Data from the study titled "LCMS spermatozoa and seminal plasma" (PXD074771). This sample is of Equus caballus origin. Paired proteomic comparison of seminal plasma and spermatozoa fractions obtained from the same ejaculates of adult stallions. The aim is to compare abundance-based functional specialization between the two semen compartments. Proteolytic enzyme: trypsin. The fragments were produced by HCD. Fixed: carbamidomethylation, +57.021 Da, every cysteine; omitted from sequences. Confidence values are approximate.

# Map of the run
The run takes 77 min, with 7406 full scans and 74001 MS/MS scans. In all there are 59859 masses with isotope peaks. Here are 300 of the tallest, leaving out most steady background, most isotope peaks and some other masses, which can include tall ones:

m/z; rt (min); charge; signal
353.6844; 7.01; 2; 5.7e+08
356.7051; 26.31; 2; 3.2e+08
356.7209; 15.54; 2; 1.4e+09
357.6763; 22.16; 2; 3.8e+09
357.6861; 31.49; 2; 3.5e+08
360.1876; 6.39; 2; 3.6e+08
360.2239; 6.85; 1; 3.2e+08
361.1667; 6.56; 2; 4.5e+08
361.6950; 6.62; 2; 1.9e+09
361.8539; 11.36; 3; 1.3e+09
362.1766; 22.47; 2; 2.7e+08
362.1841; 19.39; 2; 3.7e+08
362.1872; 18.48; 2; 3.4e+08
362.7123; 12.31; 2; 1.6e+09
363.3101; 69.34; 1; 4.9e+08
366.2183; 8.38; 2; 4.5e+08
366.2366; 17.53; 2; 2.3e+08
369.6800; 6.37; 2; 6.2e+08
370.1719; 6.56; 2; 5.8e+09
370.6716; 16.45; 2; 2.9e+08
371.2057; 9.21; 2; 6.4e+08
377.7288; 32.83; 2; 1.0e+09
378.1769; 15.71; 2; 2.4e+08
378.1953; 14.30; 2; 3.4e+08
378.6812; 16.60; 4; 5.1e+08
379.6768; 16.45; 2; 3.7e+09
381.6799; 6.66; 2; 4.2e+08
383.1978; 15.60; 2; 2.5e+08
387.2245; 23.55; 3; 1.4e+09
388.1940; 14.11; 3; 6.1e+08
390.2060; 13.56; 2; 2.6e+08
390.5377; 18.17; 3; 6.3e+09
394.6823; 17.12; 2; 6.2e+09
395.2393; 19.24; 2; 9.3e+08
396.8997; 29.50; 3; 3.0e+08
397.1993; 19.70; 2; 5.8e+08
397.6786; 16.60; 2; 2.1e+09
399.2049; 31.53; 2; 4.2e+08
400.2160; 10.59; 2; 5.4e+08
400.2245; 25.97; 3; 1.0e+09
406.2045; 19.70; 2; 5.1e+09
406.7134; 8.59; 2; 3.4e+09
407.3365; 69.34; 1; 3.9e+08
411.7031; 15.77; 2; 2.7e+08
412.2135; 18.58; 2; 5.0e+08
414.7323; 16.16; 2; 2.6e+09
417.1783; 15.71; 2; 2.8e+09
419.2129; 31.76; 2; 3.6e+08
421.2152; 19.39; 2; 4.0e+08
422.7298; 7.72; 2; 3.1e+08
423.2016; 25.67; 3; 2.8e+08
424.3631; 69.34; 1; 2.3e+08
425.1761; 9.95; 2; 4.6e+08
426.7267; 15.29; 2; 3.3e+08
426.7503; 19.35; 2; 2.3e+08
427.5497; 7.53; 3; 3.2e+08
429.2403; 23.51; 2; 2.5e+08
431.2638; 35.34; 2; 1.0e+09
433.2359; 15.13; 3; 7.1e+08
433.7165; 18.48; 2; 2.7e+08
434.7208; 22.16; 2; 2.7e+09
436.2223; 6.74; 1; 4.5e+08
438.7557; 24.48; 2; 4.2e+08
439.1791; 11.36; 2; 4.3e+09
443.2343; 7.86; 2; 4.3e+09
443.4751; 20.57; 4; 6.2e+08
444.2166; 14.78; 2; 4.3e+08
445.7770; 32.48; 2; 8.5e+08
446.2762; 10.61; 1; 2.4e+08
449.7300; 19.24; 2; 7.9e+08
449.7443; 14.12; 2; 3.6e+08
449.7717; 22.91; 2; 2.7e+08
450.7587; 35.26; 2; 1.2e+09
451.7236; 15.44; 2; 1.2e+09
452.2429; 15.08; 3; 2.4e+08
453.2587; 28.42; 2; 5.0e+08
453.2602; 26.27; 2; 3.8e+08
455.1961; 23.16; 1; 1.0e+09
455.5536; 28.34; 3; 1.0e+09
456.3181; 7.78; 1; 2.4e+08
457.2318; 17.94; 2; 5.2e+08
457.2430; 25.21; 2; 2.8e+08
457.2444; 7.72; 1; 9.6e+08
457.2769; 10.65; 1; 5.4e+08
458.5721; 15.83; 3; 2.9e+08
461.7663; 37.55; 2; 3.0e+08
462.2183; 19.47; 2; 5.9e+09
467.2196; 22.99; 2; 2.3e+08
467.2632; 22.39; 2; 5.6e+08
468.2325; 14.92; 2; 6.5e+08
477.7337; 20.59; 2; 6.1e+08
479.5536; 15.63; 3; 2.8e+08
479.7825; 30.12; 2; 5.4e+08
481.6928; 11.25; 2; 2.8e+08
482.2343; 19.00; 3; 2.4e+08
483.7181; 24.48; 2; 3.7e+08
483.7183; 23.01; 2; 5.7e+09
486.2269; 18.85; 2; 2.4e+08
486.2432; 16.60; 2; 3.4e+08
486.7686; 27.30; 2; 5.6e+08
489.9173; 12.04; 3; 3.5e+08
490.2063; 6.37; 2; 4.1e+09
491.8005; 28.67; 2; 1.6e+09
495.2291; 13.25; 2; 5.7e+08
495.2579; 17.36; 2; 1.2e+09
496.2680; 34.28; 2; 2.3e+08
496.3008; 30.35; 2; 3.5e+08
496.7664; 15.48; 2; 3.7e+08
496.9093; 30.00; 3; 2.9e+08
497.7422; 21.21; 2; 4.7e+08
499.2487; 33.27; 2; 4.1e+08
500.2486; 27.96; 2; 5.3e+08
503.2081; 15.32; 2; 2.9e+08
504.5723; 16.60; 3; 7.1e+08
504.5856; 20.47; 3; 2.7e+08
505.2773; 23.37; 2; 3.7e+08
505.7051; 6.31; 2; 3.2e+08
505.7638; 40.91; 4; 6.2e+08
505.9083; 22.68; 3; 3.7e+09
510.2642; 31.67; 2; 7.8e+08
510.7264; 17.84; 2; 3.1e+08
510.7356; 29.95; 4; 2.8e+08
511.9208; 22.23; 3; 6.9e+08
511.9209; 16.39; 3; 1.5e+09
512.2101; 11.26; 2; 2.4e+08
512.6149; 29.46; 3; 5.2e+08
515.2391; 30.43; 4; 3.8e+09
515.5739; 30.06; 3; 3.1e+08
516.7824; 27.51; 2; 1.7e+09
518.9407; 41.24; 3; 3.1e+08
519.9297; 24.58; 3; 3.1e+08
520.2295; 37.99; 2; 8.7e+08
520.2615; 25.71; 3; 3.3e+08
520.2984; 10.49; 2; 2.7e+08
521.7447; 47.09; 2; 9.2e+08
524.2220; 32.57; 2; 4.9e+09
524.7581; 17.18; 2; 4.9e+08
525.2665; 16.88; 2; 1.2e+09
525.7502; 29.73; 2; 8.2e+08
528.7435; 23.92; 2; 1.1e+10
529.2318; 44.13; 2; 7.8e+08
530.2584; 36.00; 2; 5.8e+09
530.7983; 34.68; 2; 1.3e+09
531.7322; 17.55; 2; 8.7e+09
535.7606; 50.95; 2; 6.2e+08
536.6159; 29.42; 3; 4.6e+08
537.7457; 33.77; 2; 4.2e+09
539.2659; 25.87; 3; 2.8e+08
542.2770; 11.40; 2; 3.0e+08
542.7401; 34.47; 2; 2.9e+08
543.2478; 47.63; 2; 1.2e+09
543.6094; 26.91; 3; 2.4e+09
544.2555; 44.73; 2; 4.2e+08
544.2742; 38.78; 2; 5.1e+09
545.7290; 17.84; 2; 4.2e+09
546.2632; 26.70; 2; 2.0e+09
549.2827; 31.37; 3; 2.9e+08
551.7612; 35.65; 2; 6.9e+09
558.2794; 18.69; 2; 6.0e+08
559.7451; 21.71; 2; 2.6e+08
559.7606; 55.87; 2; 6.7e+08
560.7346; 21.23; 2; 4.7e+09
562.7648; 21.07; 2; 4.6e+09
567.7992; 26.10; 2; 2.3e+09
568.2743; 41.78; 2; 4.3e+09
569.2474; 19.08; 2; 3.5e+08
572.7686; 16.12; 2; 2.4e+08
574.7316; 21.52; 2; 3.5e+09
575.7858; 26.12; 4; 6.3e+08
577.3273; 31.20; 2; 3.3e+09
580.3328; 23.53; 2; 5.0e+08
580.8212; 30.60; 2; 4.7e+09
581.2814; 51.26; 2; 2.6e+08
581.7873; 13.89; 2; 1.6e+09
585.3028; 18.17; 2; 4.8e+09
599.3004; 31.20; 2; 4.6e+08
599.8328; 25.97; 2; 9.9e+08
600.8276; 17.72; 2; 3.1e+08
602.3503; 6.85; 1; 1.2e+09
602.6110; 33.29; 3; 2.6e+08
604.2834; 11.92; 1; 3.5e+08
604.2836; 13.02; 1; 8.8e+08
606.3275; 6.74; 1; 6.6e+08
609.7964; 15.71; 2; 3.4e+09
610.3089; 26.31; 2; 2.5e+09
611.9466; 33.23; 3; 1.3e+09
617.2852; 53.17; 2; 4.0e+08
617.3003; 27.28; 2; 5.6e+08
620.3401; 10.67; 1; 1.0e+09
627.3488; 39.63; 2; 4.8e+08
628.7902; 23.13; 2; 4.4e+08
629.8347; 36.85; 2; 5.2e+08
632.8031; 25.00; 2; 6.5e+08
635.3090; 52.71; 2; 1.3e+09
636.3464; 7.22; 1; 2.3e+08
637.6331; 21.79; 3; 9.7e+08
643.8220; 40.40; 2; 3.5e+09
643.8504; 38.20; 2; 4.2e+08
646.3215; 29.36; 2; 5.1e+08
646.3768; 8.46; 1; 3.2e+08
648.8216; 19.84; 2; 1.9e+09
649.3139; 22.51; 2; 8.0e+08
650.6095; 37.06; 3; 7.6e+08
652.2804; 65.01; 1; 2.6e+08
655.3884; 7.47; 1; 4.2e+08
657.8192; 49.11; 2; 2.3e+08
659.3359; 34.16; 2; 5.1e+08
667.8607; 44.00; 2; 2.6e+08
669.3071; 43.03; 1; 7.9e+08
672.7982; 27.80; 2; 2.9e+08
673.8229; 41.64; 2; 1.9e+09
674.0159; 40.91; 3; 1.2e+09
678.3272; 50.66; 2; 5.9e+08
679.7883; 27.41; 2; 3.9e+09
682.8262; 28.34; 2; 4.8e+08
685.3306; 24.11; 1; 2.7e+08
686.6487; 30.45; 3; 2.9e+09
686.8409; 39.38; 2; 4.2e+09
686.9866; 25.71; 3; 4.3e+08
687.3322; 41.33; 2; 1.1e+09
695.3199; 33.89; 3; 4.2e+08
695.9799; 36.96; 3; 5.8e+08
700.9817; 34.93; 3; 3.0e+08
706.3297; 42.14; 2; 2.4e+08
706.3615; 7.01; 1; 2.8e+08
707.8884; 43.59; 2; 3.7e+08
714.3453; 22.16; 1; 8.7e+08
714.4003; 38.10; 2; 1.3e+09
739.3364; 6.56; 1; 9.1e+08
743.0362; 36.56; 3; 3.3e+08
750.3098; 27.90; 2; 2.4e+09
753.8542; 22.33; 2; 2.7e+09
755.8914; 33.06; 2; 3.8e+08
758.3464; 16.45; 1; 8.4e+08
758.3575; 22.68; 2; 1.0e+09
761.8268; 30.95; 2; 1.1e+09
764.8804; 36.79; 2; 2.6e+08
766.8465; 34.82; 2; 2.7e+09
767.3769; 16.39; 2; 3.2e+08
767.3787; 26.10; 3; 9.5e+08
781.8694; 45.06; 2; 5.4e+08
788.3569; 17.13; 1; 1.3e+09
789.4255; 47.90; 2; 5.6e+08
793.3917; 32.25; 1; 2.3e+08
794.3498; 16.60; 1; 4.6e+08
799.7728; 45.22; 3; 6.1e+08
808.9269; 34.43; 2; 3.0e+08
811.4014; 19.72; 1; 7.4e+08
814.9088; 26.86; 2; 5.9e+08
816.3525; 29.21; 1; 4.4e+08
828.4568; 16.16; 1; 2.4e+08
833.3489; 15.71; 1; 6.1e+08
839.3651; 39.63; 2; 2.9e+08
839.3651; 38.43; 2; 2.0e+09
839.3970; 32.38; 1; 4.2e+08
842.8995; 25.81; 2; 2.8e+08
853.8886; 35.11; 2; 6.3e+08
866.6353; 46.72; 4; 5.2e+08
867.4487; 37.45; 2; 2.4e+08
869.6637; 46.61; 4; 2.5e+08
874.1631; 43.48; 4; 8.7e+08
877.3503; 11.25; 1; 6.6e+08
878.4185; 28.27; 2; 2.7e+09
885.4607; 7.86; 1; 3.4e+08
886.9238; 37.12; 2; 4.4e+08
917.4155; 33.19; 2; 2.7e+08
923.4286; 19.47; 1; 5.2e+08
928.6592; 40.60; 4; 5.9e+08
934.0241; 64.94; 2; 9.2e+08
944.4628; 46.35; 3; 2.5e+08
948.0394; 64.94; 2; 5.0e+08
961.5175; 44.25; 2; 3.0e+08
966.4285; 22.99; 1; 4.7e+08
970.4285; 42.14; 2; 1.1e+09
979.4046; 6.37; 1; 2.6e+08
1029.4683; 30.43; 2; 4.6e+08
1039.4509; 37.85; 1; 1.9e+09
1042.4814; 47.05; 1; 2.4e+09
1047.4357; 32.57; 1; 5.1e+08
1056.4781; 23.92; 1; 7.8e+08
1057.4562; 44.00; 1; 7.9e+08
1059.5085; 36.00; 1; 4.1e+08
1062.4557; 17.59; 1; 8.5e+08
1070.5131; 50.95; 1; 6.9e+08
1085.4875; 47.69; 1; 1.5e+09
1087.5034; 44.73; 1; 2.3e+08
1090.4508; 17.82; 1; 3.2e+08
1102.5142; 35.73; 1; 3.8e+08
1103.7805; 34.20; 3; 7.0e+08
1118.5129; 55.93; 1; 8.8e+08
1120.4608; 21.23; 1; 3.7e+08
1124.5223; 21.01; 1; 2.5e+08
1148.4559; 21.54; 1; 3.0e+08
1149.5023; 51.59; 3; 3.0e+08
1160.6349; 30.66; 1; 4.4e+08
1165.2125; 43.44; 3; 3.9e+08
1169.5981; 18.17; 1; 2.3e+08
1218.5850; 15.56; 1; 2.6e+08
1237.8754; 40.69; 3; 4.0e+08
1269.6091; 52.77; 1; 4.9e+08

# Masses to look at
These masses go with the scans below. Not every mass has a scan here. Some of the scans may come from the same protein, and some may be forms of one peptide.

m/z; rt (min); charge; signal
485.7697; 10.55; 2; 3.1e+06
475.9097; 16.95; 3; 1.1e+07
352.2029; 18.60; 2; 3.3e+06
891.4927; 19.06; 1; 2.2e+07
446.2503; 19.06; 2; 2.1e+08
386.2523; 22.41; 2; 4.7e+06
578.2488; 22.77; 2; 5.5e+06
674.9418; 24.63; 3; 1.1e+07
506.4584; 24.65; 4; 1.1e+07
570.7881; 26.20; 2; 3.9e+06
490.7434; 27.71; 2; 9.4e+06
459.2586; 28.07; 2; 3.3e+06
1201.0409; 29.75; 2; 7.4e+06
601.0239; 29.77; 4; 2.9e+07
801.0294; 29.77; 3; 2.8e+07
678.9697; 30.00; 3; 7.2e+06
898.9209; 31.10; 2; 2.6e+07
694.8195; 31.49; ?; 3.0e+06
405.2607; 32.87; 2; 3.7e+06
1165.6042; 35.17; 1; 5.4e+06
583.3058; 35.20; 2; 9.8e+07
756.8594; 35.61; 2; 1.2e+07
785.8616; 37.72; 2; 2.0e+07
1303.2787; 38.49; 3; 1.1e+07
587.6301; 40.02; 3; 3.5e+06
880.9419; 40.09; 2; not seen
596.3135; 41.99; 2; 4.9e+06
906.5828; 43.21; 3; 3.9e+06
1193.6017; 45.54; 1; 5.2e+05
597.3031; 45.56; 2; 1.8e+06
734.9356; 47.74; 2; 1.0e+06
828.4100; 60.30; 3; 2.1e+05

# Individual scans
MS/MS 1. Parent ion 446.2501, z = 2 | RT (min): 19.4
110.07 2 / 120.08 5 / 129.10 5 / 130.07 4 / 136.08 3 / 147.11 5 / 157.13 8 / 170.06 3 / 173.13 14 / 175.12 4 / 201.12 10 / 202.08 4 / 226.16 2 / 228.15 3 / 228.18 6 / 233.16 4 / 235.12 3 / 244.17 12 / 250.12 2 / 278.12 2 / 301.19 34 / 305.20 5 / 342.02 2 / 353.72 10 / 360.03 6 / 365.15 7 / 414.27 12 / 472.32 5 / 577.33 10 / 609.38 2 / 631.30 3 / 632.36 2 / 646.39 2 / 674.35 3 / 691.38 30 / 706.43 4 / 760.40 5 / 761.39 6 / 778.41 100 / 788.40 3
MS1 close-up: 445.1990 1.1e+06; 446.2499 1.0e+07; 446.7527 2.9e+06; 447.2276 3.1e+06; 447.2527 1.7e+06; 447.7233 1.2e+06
Leading candidate: ISNYIGPK
ID confidence: 99%
Also possible: none
From: CUB domain-containing protein (F6YF43)
Marked peaks: y1-18 129.10, imm(Y) 136.08, y1 147.11, a2 173.13, b2 201.12, int SN 202.08, y2-18 226.16, y2 244.17, int NY-28 250.12, int NY 278.12, y3 301.19, int SNY 365.15, y4 414.27, y5 577.33, b6-17 631.30, y6-17 674.35, y6 691.38, y7-18 760.40, y7 778.41

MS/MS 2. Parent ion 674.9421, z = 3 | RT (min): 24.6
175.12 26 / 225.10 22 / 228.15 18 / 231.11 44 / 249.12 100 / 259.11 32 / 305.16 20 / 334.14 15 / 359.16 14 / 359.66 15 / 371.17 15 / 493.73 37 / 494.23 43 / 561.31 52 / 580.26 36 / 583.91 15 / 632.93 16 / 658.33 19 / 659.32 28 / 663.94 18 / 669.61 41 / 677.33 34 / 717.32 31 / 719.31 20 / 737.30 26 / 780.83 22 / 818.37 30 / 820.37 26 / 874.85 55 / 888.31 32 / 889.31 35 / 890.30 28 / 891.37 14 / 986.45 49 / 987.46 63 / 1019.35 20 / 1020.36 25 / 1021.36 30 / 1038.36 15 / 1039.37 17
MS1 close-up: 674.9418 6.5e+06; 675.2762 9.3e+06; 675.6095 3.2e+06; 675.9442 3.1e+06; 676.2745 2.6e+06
Leading candidate: EFGMSHCGMPATHCCLK
ID confidence: 90%
Also possible: none
From: Beta-defensin (A0A3Q2LRA9)
Marked peaks: a2 249.12, b2-18 259.11, b3 334.14, y5^2 359.16, y8^2 493.73, y8^2 iso1 494.23, y4 580.26, y5 717.32, y6 818.37, b8-18 888.31, b8-18 iso1 889.31, y8 986.45, b9-18 1019.35

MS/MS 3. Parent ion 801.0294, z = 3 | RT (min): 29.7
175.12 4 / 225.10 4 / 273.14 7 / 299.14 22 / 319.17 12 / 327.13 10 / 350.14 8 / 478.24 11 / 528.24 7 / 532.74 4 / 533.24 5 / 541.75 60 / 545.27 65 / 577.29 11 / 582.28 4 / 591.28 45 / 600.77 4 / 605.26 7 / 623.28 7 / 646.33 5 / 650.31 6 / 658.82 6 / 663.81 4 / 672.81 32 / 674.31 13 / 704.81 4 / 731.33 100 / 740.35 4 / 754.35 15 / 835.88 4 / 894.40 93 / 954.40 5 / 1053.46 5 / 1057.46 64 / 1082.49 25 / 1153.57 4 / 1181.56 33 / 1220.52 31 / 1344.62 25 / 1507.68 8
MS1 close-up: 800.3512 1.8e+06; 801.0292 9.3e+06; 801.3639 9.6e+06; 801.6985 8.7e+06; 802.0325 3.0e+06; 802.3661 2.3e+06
Leading candidate: KPDHPASSFDVYYYGEPEGSR
ID confidence: 99%
Also possible: none
From: CUB domain-containing protein (F6YF43)
Marked peaks: y1 175.12, y5^2 273.14, int YY-28 299.14, y3 319.17, int YY 327.13, int SFD 350.14, b4 478.24, y5-17 528.24, b10-18^2 532.74, b10-17^2 533.24, b10^2 541.75, y5 545.27, b11-18^2 582.28, b11^2 591.28, int PASSFD 605.26, b6 646.33, b12-18^2 663.81, b12^2 672.81, y6 674.31, y7 731.33, b13^2 754.35, b14^2 835.88, y8 894.40, y9 1057.46, b10 1082.49, a11 1153.57, b11 1181.56, y10 1220.52, b12 1344.62, b13 1507.68

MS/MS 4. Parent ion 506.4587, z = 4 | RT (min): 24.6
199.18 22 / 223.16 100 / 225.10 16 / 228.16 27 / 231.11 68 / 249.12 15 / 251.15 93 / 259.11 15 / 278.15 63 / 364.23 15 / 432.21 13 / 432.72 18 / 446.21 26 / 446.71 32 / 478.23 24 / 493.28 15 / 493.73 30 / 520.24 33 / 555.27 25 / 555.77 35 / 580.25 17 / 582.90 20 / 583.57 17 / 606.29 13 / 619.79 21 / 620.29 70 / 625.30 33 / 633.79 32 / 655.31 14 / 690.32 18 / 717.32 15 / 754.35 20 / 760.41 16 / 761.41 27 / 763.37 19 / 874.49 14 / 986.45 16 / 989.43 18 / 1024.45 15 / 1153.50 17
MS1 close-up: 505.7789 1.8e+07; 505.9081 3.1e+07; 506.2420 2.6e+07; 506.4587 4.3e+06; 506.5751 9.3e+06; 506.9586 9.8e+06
Same neutral mass as scan 2, at another charge and at about the same time. Recurring here: that scan's y4, y5, y8 and y8^2.
Leading candidate: EFGMSHCGMPATHCCLK
ID confidence: 90%
Also possible: none
From: Beta-defensin (A0A3Q2LRA9)
Marked peaks: a2 249.12, b2-18 259.11, y8^2 493.73, y4 580.25, y15^3 582.90, y5 717.32, y8 986.45

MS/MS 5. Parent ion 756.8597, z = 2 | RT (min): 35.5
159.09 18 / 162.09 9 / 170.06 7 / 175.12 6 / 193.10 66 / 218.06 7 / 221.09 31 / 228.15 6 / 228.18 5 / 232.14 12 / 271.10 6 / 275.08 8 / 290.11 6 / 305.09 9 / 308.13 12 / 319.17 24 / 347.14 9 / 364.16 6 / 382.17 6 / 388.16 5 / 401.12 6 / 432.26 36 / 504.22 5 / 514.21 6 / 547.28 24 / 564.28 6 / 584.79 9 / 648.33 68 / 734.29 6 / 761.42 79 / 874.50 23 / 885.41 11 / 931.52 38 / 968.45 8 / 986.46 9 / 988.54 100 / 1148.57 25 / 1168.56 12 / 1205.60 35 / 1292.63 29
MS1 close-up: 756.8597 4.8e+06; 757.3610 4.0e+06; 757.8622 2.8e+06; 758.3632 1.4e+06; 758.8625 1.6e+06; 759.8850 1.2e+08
Leading candidate: GYSGCGGLLTDLSGR
ID confidence: 99%
Also possible: none
From: CUB domain-containing protein (F6YF43)
Marked peaks: y1 175.12, a2 193.10, int GC 218.06, b2 221.09, y2 232.14, int GCG 275.08, b3-18 290.11, int SGC 305.09, b3 308.13, y3 319.17, b4-18 347.14, int CGGL 388.16, y4 432.26, y5 547.28, y6 648.33, b8-18 734.29, y7 761.42, y8 874.50, y9 931.52, y10 988.54, y11 1148.57, y12 1205.60, y13 1292.63

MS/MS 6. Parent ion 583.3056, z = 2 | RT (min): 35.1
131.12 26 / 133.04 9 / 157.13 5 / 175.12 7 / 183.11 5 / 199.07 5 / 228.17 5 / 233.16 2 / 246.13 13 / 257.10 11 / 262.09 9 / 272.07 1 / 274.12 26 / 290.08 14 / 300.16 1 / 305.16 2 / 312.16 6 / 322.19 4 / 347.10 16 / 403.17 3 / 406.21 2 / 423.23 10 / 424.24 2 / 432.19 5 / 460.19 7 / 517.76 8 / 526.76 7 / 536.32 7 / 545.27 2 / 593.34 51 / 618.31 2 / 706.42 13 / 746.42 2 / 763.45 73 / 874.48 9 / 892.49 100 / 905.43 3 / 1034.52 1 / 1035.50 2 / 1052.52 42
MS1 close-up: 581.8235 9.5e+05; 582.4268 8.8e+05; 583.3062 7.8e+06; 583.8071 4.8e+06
Leading candidate: ICEGLGLTFR
ID confidence: 99%
Also possible: none
From: CUB domain-containing protein (F6YF43)
Marked peaks: imm(C(cam)) 133.04, y1 175.12, a2 246.13, int CE-28 262.09, int CE-18 272.07, b2 274.12, int CE 290.08, int EGL 300.16, y2-17 305.16, y2 322.19, int CEG 347.10, b3 403.17, y3-17 406.21, y3 423.23, a4 432.19, b4 460.19, y9-18^2 517.76, y9^2 526.76, y4 536.32, y5 593.34, y6 706.42, y7-17 746.42, y7 763.45, y8-18 874.48, y8 892.49, y9-17 1035.50, y9 1052.52

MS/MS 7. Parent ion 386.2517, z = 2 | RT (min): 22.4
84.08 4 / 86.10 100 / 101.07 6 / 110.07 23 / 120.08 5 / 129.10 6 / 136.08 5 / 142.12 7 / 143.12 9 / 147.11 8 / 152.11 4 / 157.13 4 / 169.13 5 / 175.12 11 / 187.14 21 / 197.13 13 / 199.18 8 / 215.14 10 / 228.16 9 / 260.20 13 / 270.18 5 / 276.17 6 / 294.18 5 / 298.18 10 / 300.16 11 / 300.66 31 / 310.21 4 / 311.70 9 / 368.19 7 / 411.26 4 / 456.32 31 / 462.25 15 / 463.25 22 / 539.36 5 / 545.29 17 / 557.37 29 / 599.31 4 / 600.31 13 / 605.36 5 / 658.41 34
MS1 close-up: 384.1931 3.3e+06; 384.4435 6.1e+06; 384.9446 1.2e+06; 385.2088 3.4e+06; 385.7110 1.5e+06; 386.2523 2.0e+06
Leading candidate: LTTPVLK
ID confidence: 98%
Also possible: none
From: T-complex protein 1 subunit theta (K9K236)
Marked peaks: imm(K-17) 84.08, imm(L/I) 86.10, y1-18 129.10, y1 147.11, a2 187.14, b2-18 197.13, b2 215.14, y2 260.20, y5-18^2 270.18, b3-18 298.18, int TTP 300.16, int PVL 310.21, int TPVL 411.26, y4 456.32, y5-18 539.36, y5 557.37, y6 658.41

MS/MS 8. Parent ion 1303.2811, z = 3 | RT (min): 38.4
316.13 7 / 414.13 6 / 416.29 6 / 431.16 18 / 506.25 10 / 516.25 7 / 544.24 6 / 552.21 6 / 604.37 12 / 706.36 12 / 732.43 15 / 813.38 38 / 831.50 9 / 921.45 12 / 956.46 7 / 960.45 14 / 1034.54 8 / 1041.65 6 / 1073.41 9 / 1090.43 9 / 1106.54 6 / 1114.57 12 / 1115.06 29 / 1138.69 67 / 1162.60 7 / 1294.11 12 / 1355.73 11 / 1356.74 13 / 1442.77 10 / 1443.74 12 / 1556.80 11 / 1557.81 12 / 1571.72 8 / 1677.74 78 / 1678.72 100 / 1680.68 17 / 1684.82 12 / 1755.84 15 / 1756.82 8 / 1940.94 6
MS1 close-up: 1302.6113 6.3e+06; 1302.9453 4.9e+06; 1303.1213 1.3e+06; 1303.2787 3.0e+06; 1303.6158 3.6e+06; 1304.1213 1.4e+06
Leading candidate: no reliable match

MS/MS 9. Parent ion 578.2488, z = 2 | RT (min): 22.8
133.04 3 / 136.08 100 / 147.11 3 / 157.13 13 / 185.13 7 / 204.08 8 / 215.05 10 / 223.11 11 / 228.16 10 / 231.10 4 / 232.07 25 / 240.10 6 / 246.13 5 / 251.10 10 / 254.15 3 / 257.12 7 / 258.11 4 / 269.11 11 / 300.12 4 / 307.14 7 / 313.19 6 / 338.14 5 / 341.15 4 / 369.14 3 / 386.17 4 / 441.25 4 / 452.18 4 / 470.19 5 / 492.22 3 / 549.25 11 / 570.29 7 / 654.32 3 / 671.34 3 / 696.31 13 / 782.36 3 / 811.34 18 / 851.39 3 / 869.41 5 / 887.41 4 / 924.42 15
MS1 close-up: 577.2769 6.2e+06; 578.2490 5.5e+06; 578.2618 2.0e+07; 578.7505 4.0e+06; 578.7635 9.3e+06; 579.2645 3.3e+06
Leading candidate: ACIDFGGQCK
ID confidence: 99%
Also possible: none
From: Beta-defensin (A0A3Q2LRA9)
Marked peaks: imm(C(cam)) 133.04, y1 147.11, a2 204.08, b2 232.07, y2 307.14, y4 492.22, y5 549.25, y6 696.31, y7 811.34, y8 924.42

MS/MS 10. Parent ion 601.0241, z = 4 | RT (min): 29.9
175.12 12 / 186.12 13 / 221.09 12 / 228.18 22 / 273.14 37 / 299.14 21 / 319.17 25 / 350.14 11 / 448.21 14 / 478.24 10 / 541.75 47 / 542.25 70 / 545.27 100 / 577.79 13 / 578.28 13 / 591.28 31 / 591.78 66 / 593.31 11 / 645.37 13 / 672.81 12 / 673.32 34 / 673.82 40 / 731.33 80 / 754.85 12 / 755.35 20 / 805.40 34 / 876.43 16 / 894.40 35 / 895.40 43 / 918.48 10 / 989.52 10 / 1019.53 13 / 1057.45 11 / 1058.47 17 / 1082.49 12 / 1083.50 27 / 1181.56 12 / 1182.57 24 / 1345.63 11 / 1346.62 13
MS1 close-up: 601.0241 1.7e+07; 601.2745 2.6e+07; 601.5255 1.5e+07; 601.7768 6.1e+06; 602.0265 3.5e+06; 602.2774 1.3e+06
The same neutral mass as scan 3, at another charge and at about the same time. The peaks in common include scan 3's b12^2, y1, y3, y5, y5^2, y7, y8 and y9.
Leading candidate: KPDHPASSFDVYYYGEPEGSR
ID confidence: 99%
Also possible: none
From: CUB domain-containing protein (F6YF43)
Marked peaks: y1 175.12, int YG 221.09, y5^2 273.14, y3 319.17, y4 448.21, b4 478.24, b10^2 541.75, y5 545.27, b11^2 591.28, b12^2 672.81, y7 731.33, y8 894.40, y9 1057.45, b10 1082.49, b11 1181.56

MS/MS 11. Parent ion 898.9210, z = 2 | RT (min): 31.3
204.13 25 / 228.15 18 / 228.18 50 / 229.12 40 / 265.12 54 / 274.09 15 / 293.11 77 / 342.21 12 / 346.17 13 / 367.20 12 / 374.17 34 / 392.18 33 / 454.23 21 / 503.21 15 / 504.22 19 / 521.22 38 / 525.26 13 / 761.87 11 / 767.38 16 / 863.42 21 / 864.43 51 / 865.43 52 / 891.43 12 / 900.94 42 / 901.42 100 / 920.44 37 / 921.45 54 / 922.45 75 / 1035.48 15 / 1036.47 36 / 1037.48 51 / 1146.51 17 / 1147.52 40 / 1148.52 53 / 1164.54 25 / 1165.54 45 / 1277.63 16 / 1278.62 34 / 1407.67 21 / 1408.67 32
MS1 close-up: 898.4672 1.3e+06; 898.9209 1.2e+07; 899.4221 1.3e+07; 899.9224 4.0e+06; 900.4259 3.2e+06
Leading candidate: EYVEIQDGPPGSASYGK
ID confidence: 99%
Also possible: none
From: CUB domain-containing protein (F6YF43)
Marked peaks: y2 204.13, a2 265.12, b2 293.11, int VEI 342.21, y3 367.20, b3-18 374.17, b3 392.18, y4 454.23, b4-18 503.21, b4 521.22, y5 525.26, y9 863.42, y10 920.44, y11 1035.48, y12-17 1146.51

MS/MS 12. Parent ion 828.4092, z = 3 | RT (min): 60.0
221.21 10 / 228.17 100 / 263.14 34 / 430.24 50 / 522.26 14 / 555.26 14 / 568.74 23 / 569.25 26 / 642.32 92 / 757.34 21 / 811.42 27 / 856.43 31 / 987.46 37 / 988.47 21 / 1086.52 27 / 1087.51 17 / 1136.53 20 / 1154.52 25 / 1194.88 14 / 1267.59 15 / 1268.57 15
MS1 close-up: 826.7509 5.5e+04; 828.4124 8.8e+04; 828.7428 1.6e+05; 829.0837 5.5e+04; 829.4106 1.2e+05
Leading candidate: unidentified

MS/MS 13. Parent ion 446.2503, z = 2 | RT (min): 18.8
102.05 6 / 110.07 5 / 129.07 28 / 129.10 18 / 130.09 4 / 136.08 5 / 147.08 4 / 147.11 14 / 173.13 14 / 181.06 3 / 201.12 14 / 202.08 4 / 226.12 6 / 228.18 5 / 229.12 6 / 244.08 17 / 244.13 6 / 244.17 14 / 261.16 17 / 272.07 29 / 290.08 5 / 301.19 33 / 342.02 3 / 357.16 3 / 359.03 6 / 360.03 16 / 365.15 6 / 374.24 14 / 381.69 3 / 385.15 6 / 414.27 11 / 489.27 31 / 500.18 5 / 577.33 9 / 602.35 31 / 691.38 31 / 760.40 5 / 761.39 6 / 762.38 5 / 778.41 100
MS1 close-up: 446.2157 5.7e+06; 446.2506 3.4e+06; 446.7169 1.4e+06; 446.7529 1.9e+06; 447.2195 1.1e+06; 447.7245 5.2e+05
Same precursor as scan 1. Shared peaks include that scan's b2, y1, y2, y3, y4, y5, y6 and y7.
Leading candidate: ISNYIGPK
ID confidence: 99%
Also possible: none
From: CUB domain-containing protein (F6YF43)
Marked peaks: y1-18 129.10, y1-17 130.09, imm(Y) 136.08, y1 147.11, a2 173.13, b2 201.12, int SN 202.08, y2 244.17, y3 301.19, int SNY 365.15, y4 414.27, y5 577.33, y6 691.38, y7-18 760.40, y7-17 761.39, y7 778.41

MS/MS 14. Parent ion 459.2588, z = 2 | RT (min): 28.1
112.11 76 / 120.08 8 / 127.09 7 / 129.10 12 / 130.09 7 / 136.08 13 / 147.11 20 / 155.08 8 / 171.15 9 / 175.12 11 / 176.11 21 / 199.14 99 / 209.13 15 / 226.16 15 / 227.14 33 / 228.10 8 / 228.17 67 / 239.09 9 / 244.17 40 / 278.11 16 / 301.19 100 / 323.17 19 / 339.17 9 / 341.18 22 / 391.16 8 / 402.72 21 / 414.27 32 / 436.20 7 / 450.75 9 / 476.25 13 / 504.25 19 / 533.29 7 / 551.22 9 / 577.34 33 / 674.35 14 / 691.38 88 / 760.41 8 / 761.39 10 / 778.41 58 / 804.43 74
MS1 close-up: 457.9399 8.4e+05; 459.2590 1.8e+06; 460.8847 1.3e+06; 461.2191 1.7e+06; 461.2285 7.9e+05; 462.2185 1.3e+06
Relative to scan 13, this peptide measures about 26.02 Da heavier. Recurring here: scan 13's y1, y2, y3, y4, y5, y6 and y7. Shifted by that mass: that scan's b2 to 227.14.
Leading candidate: (+26.02)-ISNYIGPK
ID confidence: 85%
Also possible: another sequence or form (confidence 15%)
From: CUB domain-containing protein (F6YF43)
Marked peaks: a1 112.11, int GP-28 127.09, y1-18 129.10, y1-17 130.09, imm(Y) 136.08, y1 147.11, int GP 155.08, a2 199.14, b2-18 209.13, y2-18 226.16, b2 227.14, y2 244.17, int NY 278.11, y3 301.19, b3-18 323.17, b3 341.18, y4 414.27, prec-17^2 450.75, a4 476.25, b4 504.25, y5 577.34, b6 674.35, y6 691.38, y7-18 760.41, y7-17 761.39, y7 778.41

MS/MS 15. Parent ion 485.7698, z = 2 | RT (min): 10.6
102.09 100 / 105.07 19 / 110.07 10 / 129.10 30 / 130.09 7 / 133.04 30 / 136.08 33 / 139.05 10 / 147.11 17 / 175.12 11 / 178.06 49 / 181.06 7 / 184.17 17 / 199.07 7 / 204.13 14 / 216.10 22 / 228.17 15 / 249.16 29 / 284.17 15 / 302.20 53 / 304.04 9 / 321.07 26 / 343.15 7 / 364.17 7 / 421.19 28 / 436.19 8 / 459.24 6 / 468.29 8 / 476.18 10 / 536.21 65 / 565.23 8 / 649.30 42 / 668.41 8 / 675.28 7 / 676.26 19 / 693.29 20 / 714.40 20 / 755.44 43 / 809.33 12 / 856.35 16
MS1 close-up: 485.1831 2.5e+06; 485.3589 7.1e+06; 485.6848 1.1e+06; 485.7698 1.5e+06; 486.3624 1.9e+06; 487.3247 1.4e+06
Leading candidate: SQSSLALHK
ID confidence: 99%
Also possible: none
From: small monomeric GTPase (RALB, A0A9L0TDR8)
Marked peaks: imm(H) 110.07, y1-18 129.10, y1-17 130.09, y1 147.11, b2-17 199.07, b2 216.10, y2 284.17, y4 468.29, y6 668.41, y7 755.44

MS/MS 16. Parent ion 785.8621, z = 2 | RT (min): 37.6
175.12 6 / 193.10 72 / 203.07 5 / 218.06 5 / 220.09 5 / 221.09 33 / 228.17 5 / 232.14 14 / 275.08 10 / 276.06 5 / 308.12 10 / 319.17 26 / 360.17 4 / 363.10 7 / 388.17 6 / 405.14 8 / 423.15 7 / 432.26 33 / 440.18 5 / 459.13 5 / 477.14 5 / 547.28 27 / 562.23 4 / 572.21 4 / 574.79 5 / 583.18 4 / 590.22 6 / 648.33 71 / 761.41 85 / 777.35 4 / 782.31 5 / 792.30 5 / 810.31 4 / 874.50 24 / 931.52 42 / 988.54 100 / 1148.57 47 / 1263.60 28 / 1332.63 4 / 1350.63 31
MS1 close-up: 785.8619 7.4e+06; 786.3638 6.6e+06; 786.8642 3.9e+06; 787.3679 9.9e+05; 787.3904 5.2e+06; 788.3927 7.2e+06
Leading candidate: GYSDCGGLLTDLSGR
ID confidence: 99%
Also possible: none
From: a variant or close relative of CUB domain-containing protein (F6YF43)
Marked peaks: y1 175.12, a2 193.10, int SD 203.07, int CG 218.06, b2 221.09, y2 232.14, int CGG 275.08, int DC 276.06, b3 308.12, y3 319.17, int SDC 363.10, int CGGL 388.17, b4-18 405.14, b4 423.15, y4 432.26, y5 547.28, y11^2 574.79, b5 583.18, y6 648.33, y7 761.41, prec-17^2 777.35, a8 782.31, b8-18 792.30, b8 810.31, y8 874.50, y9 931.52, y10 988.54, y11 1148.57, y12 1263.60, y13-18 1332.63, y13 1350.63

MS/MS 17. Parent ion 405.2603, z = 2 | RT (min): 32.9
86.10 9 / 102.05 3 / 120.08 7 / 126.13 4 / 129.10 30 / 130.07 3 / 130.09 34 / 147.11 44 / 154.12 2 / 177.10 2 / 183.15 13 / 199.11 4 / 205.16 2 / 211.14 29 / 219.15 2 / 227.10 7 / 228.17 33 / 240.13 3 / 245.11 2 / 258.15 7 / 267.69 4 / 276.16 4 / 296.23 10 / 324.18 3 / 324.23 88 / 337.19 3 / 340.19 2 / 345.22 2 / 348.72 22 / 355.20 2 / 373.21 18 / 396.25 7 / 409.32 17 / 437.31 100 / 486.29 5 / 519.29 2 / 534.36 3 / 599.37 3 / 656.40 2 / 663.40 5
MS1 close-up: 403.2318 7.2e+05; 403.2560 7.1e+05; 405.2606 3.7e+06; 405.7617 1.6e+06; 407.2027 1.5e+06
Leading candidate: PLLLPEK
ID confidence: 98%
Also possible: none
From: CD68 molecule (MPDU1, F6XDV4)
Marked peaks: imm(L/I) 86.10, imm(E) 102.05, y1-18 129.10, y1-17 130.09, y1 147.11, a2 183.15, int PE-28 199.11, b2 211.14, int PE 227.10, y2-18 258.15, y2 276.16, a3 296.23, b3 324.23, int LPE 340.19, y3-18 355.20, y3 373.21, prec-18^2 396.25, a4 409.32, b4 437.31, y4 486.29, b5 534.36, y5 599.37, b6 663.40

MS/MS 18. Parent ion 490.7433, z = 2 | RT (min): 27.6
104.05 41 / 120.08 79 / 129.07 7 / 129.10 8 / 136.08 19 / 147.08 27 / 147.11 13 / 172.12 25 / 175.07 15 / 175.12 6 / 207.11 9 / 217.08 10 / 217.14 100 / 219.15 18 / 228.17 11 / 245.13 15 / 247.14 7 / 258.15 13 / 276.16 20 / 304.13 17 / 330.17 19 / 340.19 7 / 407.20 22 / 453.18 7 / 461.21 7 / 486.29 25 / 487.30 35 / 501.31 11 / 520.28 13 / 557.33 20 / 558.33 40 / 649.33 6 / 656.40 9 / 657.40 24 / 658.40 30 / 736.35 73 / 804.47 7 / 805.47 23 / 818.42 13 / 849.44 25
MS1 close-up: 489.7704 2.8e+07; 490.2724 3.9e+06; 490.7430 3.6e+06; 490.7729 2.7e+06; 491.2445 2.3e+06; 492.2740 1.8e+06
Leading candidate: MLSEIMEK
ID confidence: 99%
Also possible: none
From: Adenylate kinase isoenzyme 1 (AK1, A0A3Q2IFY3)
Marked peaks: imm(M) 104.05, y1-18 129.10, y1 147.11, a2 217.14, b2 245.13, y2-18 258.15, y2 276.16, int LSE 330.17, y3 407.20, b4 461.21, y4 520.28, y5 649.33, y6 736.35, y7 849.44

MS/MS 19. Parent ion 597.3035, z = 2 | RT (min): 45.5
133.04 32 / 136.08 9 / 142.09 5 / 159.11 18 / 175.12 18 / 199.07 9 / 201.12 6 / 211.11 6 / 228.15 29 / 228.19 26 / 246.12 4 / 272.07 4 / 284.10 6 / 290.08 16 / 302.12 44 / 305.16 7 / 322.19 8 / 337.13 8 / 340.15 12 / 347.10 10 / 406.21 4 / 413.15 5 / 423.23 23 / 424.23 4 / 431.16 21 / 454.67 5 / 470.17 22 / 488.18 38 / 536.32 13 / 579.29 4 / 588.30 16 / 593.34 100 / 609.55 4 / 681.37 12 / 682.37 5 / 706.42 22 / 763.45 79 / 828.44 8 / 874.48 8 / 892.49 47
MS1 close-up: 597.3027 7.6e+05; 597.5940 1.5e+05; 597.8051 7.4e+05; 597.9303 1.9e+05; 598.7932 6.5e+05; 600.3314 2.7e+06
Compared with scan 6, the neutral mass is about 28.00 Da heavier. Recurring here: scan 6's y1, y2, y3, y4, y5, y6, y7 and y8. Moved by the same mass: that scan's b2 to 302.12, b3 to 431.16, b4 to 488.18.
Leading candidate: (+27.99)-ICEGLGLTFR
ID confidence: 90%
Also possible: none
From: CUB domain-containing protein (F6YF43)
Marked peaks: imm(C(cam)) 133.04, b1 142.09, y1 175.12, int CE-18 272.07, b2-18 284.10, int CE 290.08, b2 302.12, y2-17 305.16, y2 322.19, int CEG 347.10, y3-17 406.21, b3-18 413.15, y3 423.23, b3 431.16, b4-18 470.17, b4 488.18, y4 536.32, prec-18^2 588.30, y5 593.34, y6 706.42, y7 763.45, y8-18 874.48, y8 892.49

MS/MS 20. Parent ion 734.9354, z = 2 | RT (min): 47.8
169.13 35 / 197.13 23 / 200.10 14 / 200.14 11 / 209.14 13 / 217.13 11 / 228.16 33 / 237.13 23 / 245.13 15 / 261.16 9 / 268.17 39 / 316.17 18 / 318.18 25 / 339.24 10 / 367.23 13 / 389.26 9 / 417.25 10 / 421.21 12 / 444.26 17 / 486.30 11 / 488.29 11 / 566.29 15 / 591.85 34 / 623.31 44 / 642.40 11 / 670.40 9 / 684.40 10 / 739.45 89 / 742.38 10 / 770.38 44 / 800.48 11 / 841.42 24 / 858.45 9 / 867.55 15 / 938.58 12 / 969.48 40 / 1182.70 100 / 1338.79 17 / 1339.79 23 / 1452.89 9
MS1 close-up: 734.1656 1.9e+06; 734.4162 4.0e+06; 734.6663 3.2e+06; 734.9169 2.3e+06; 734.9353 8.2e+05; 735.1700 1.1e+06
Leading candidate: VSLEQILSLPELK
ID confidence: 60%
Also possible: TIISVSHRLSTVR (confidence 15%); another sequence or form (confidence 25%)
Another sequence also explains some of the peaks.
From: Calcium and integrin-binding protein 1 (CIB1, A0A9L0T0Y9), if the peptide is right
Marked peaks, taking the likeliest candidate: y4 486.30

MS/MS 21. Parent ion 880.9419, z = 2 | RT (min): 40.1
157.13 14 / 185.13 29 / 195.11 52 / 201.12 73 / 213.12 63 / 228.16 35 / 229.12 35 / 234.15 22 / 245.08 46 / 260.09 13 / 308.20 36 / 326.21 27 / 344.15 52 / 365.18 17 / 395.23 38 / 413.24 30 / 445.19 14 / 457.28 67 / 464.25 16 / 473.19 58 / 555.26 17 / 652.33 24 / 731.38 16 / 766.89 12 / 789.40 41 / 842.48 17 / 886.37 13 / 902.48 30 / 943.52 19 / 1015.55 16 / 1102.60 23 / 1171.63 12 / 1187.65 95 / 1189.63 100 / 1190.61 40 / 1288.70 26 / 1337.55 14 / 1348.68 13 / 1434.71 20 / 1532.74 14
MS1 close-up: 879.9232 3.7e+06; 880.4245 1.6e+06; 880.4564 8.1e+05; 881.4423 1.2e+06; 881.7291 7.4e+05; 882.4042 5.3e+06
Leading candidate: DIDEVSSLLHTSVMSK
ID confidence: 99%
Also possible: none
From: a variant or close relative of T-complex protein 1 subunit theta (K9K236)
Marked peaks: a2 201.12, b2 229.12, y2 234.15, int DE 245.08, b3 344.15, y3 365.18, a4 445.19, y4 464.25, b4 473.19, y6 652.33, y14^2 766.89, y7 789.40, y8 902.48, y9 1015.55, y10 1102.60, y11-18 1171.63, y11 1189.63, y12 1288.70, y14 1532.74

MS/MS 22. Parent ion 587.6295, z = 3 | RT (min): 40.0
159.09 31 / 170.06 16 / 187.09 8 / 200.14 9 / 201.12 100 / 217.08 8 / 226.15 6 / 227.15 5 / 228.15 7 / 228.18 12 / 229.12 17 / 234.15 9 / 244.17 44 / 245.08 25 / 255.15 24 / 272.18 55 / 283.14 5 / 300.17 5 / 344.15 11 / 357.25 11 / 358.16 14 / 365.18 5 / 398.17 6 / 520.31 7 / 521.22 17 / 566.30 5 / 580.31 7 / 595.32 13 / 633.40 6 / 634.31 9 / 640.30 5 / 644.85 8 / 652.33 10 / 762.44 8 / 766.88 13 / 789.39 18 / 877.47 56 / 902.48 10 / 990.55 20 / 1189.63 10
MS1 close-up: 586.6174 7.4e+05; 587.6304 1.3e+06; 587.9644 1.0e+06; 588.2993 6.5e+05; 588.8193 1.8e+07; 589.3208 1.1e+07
The same neutral mass as scan 21, at another charge and at about the same time. The peaks in common include scan 21's b3, y2, y3, y6, y7, y8, y11 and y14^2.
Leading candidate: DIDEVSSLLHTSVMSK
ID confidence: 99%
Also possible: none
From: a variant or close relative of T-complex protein 1 subunit theta (K9K236)
Marked peaks: a2 201.12, b2 229.12, y2 234.15, b3 344.15, int IDE 358.16, y3 365.18, y11^2 595.32, y12^2 644.85, y6 652.33, y14^2 766.88, y7 789.39, y8 902.48, y11 1189.63

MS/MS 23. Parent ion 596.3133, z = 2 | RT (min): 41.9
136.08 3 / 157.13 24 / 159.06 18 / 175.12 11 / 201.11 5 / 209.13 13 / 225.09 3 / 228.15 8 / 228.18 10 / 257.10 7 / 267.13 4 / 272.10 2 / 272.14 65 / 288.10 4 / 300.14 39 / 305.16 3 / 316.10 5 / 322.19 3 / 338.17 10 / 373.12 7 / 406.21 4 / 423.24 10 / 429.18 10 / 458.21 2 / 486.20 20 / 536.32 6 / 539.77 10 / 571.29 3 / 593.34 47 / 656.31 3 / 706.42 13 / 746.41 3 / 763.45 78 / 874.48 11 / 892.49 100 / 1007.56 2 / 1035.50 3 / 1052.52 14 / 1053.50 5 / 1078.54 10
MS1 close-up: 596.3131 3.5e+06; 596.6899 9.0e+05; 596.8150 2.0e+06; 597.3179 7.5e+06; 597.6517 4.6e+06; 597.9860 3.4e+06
Relative to scan 6, the neutral mass is about 26.02 Da heavier. Shared peaks include scan 6's y2, y3, y4, y5, y6, y7, y8 and y9. Shifted by that mass: scan 6's b2 to 300.14, b3 to 429.18, b4 to 486.20.
Leading candidate: (+26.02)-ICEGLGLTFR
ID confidence: 90%
Also possible: none
From: CUB domain-containing protein (F6YF43)
Marked peaks: y1 175.12, a2 272.14, b2 300.14, y2-17 305.16, y2 322.19, y3-17 406.21, y3 423.24, b3 429.18, a4 458.21, b4 486.20, y4 536.32, y5 593.34, b6 656.31, y6 706.42, y7-17 746.41, y7 763.45, y8-18 874.48, y8 892.49, y9 1052.52

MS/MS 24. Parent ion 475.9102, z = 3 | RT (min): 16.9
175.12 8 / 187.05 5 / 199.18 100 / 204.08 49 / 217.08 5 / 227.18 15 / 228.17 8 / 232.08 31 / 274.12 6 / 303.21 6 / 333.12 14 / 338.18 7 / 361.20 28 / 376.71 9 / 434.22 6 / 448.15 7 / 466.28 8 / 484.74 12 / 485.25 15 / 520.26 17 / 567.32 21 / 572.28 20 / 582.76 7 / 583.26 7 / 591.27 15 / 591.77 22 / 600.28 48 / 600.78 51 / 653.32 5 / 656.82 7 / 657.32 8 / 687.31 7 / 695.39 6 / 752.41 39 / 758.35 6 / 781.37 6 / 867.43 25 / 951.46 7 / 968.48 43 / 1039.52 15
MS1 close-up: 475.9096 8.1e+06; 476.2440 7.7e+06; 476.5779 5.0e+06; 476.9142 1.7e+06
Leading candidate: no confident match

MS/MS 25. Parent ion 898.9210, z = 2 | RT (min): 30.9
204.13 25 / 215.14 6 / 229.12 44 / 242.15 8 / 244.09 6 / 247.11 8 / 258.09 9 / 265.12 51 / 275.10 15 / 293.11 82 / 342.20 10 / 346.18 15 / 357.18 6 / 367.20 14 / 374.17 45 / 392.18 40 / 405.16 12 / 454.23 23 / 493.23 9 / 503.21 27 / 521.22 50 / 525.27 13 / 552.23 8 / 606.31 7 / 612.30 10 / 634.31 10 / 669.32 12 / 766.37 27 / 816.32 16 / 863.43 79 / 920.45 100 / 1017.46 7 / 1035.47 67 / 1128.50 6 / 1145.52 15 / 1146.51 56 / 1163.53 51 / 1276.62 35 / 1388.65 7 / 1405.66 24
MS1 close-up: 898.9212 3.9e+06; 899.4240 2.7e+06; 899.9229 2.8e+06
The same precursor as scan 11 and at about the same time. Recurring here: that scan's b4, y2, y3, y4, y5, y9, y10 and y11.
Leading candidate: EYVEIQDGPPGSASYGK
ID confidence: 99%
Also possible: none
From: CUB domain-containing protein (F6YF43)
Marked peaks: y2 204.13, int VE 229.12, int IQ 242.15, int QD 244.09, a2 265.12, b2-18 275.10, b2 293.11, int VEI 342.20, int IQD 357.18, y3 367.20, b3-18 374.17, b3 392.18, y4 454.23, a4 493.23, b4-18 503.21, b4 521.22, y5 525.27, a5 606.31, y6 612.30, b5 634.31, y7 669.32, y8 766.37, y9 863.43, y10 920.45, y11-18 1017.46, y11 1035.47, y12-18 1145.52, y12-17 1146.51, y12 1163.53, y13 1276.62, y14 1405.66

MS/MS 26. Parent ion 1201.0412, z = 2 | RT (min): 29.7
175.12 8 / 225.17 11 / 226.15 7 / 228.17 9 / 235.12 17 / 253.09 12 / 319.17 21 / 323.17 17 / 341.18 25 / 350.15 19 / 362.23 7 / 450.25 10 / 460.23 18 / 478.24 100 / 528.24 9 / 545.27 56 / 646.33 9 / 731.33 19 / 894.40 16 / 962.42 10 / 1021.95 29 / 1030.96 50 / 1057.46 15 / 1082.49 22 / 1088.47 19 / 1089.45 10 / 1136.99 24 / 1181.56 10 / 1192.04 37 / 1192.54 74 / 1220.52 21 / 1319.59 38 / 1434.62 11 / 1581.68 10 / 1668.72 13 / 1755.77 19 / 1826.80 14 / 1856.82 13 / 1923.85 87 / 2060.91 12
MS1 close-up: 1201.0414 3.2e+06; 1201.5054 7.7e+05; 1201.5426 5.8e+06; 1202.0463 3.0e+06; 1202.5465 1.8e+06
Same neutral mass as scan 10, at another charge and at about the same time. Shared peaks include scan 10's b10, b11, y1, y3, y5, y7, y8 and y9.
Leading candidate: KPDHPASSFDVYYYGEPEGSR
ID confidence: 99%
Also possible: none
From: CUB domain-containing protein (F6YF43)
Marked peaks: y1 175.12, b2 226.15, int HP 235.12, int DH 253.09, y3 319.17, b3-18 323.17, b3 341.18, int PDH 350.15, a4 450.25, b4-18 460.23, b4 478.24, y5-17 528.24, y5 545.27, b6 646.33, y7 731.33, y8 894.40, y17^2 962.42, y18-18^2 1021.95, y18^2 1030.96, y9 1057.46, b10 1082.49, y19^2 1088.47, y20^2 1136.99, b11 1181.56, prec-18^2 1192.04, prec-17^2 1192.54, y10 1220.52, y11 1319.59, y12 1434.62, y13 1581.68, y14 1668.72, y15 1755.77, y16 1826.80, b16 1856.82, y17 1923.85, y18 2060.91

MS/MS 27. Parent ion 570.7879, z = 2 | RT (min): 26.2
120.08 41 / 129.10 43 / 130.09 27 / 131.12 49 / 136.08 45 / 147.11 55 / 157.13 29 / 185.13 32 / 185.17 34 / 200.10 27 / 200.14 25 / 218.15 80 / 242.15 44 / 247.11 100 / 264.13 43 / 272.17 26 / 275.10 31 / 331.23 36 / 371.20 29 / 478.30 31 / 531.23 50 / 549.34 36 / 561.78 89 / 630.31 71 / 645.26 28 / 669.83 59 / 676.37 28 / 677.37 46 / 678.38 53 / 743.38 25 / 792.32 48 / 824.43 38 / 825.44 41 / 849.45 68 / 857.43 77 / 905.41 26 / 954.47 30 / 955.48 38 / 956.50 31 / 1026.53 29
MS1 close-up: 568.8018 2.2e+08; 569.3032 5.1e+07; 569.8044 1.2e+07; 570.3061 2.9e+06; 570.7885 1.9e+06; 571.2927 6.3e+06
Leading candidate: QYGNEAFLAK
ID confidence: 99%
Also possible: none
From: T-complex protein 1 subunit theta (K9K236)
Marked peaks: imm(F) 120.08, y1-18 129.10, y1-17 130.09, imm(Y) 136.08, y1 147.11, int LA-28 157.13, int LA 185.13, y2-18 200.14, y2 218.15, a2 264.13, b2-17 275.10, y3 331.23, y4 478.30, y5 549.34, prec-18^2 561.78, b6-18 645.26, y6 678.38, y8 849.45, b8-18 905.41

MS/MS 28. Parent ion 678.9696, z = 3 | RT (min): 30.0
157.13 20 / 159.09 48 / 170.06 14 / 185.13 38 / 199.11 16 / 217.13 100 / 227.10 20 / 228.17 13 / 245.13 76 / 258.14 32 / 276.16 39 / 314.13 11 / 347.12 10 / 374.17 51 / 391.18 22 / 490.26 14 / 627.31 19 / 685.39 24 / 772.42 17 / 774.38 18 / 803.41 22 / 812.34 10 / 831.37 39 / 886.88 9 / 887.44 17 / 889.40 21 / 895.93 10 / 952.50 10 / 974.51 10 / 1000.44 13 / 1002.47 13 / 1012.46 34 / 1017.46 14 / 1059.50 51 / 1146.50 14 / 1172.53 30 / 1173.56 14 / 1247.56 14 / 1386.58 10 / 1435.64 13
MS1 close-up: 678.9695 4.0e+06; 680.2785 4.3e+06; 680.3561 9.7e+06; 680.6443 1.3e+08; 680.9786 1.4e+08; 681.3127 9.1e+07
Leading candidate: PFEPESTTEQDFHVDEK
ID confidence: 99%
Also possible: none
From: a variant or close relative of Alpha-1-antiproteinase 2 (P38029)
Marked peaks: int EP-28 199.11, a2 217.13, int EP 227.10, b2 245.13, y2-18 258.14, y2 276.16, b3 374.17, y3 391.18, y4 490.26, y5 627.31, y6 774.38, y14^2 831.37, y15-18^2 886.88, b8 889.40, b9-18 1000.44, y8 1017.46, b10 1146.50, y10 1247.56, y12 1435.64

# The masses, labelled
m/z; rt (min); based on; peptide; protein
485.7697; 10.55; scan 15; SQSSLALHK; RALB
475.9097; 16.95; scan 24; no label; -
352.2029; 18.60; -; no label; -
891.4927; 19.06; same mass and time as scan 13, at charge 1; ISNYIGPK; CUB domain-containing protein (F6YF43)
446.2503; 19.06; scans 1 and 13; ISNYIGPK; CUB domain-containing protein (F6YF43)
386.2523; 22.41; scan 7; LTTPVLK; T-complex protein 1 subunit theta (K9K236)
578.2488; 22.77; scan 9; ACIDFGGQCK; Beta-defensin (A0A3Q2LRA9)
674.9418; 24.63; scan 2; EFGMSHCGMPATHCCLK; Beta-defensin (A0A3Q2LRA9)
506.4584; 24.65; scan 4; EFGMSHCGMPATHCCLK; Beta-defensin (A0A3Q2LRA9)
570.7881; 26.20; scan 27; QYGNEAFLAK; T-complex protein 1 subunit theta (K9K236)
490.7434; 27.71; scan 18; MLSEIMEK; AK1
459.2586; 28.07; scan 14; (+26.02)-ISNYIGPK; CUB domain-containing protein (F6YF43)
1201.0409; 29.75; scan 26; KPDHPASSFDVYYYGEPEGSR; CUB domain-containing protein (F6YF43)
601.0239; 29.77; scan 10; KPDHPASSFDVYYYGEPEGSR; CUB domain-containing protein (F6YF43)
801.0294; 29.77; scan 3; KPDHPASSFDVYYYGEPEGSR; CUB domain-containing protein (F6YF43)
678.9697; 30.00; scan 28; PFEPESTTEQDFHVDEK; a variant or close relative of Alpha-1-antiproteinase 2 (P38029)
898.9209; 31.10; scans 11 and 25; EYVEIQDGPPGSASYGK; CUB domain-containing protein (F6YF43)
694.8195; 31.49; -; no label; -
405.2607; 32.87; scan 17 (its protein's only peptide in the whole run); PLLLPEK; MPDU1 (rests on one peptide)
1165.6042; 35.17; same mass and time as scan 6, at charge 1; ICEGLGLTFR; CUB domain-containing protein (F6YF43)
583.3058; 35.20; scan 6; ICEGLGLTFR; CUB domain-containing protein (F6YF43)
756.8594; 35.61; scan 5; GYSGCGGLLTDLSGR; CUB domain-containing protein (F6YF43)
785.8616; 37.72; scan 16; GYSDCGGLLTDLSGR; a variant or close relative of CUB domain-containing protein (F6YF43)
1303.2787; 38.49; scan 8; no label; -
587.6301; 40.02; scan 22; DIDEVSSLLHTSVMSK; a variant or close relative of T-complex protein 1 subunit theta (K9K236)
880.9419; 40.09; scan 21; DIDEVSSLLHTSVMSK; a variant or close relative of T-complex protein 1 subunit theta (K9K236)
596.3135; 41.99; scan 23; (+26.02)-ICEGLGLTFR; CUB domain-containing protein (F6YF43)
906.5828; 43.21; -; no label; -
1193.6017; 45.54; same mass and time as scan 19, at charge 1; (+27.99)-ICEGLGLTFR; CUB domain-containing protein (F6YF43)
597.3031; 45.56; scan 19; (+27.99)-ICEGLGLTFR; CUB domain-containing protein (F6YF43)
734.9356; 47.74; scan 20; VSLEQILSLPELK (uncertain); CIB1, if the peptide is right
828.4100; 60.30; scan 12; no label; -

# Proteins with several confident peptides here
- Scans 1, 3, 5, 6, 10, 11, 13, 14, 16, 19, 23, 25 and 26: 6 peptides of CUB domain-containing protein (F6YF43) or of its close relatives.
- Scans 2, 4 and 9: 2 peptides of Beta-defensin (A0A3Q2LRA9). These scans cover residues 65-74 and 81-97 of its 103 residues.
- Scans 7, 21, 22 and 27: 3 peptides of T-complex protein 1 subunit theta (K9K236) or of its close relatives.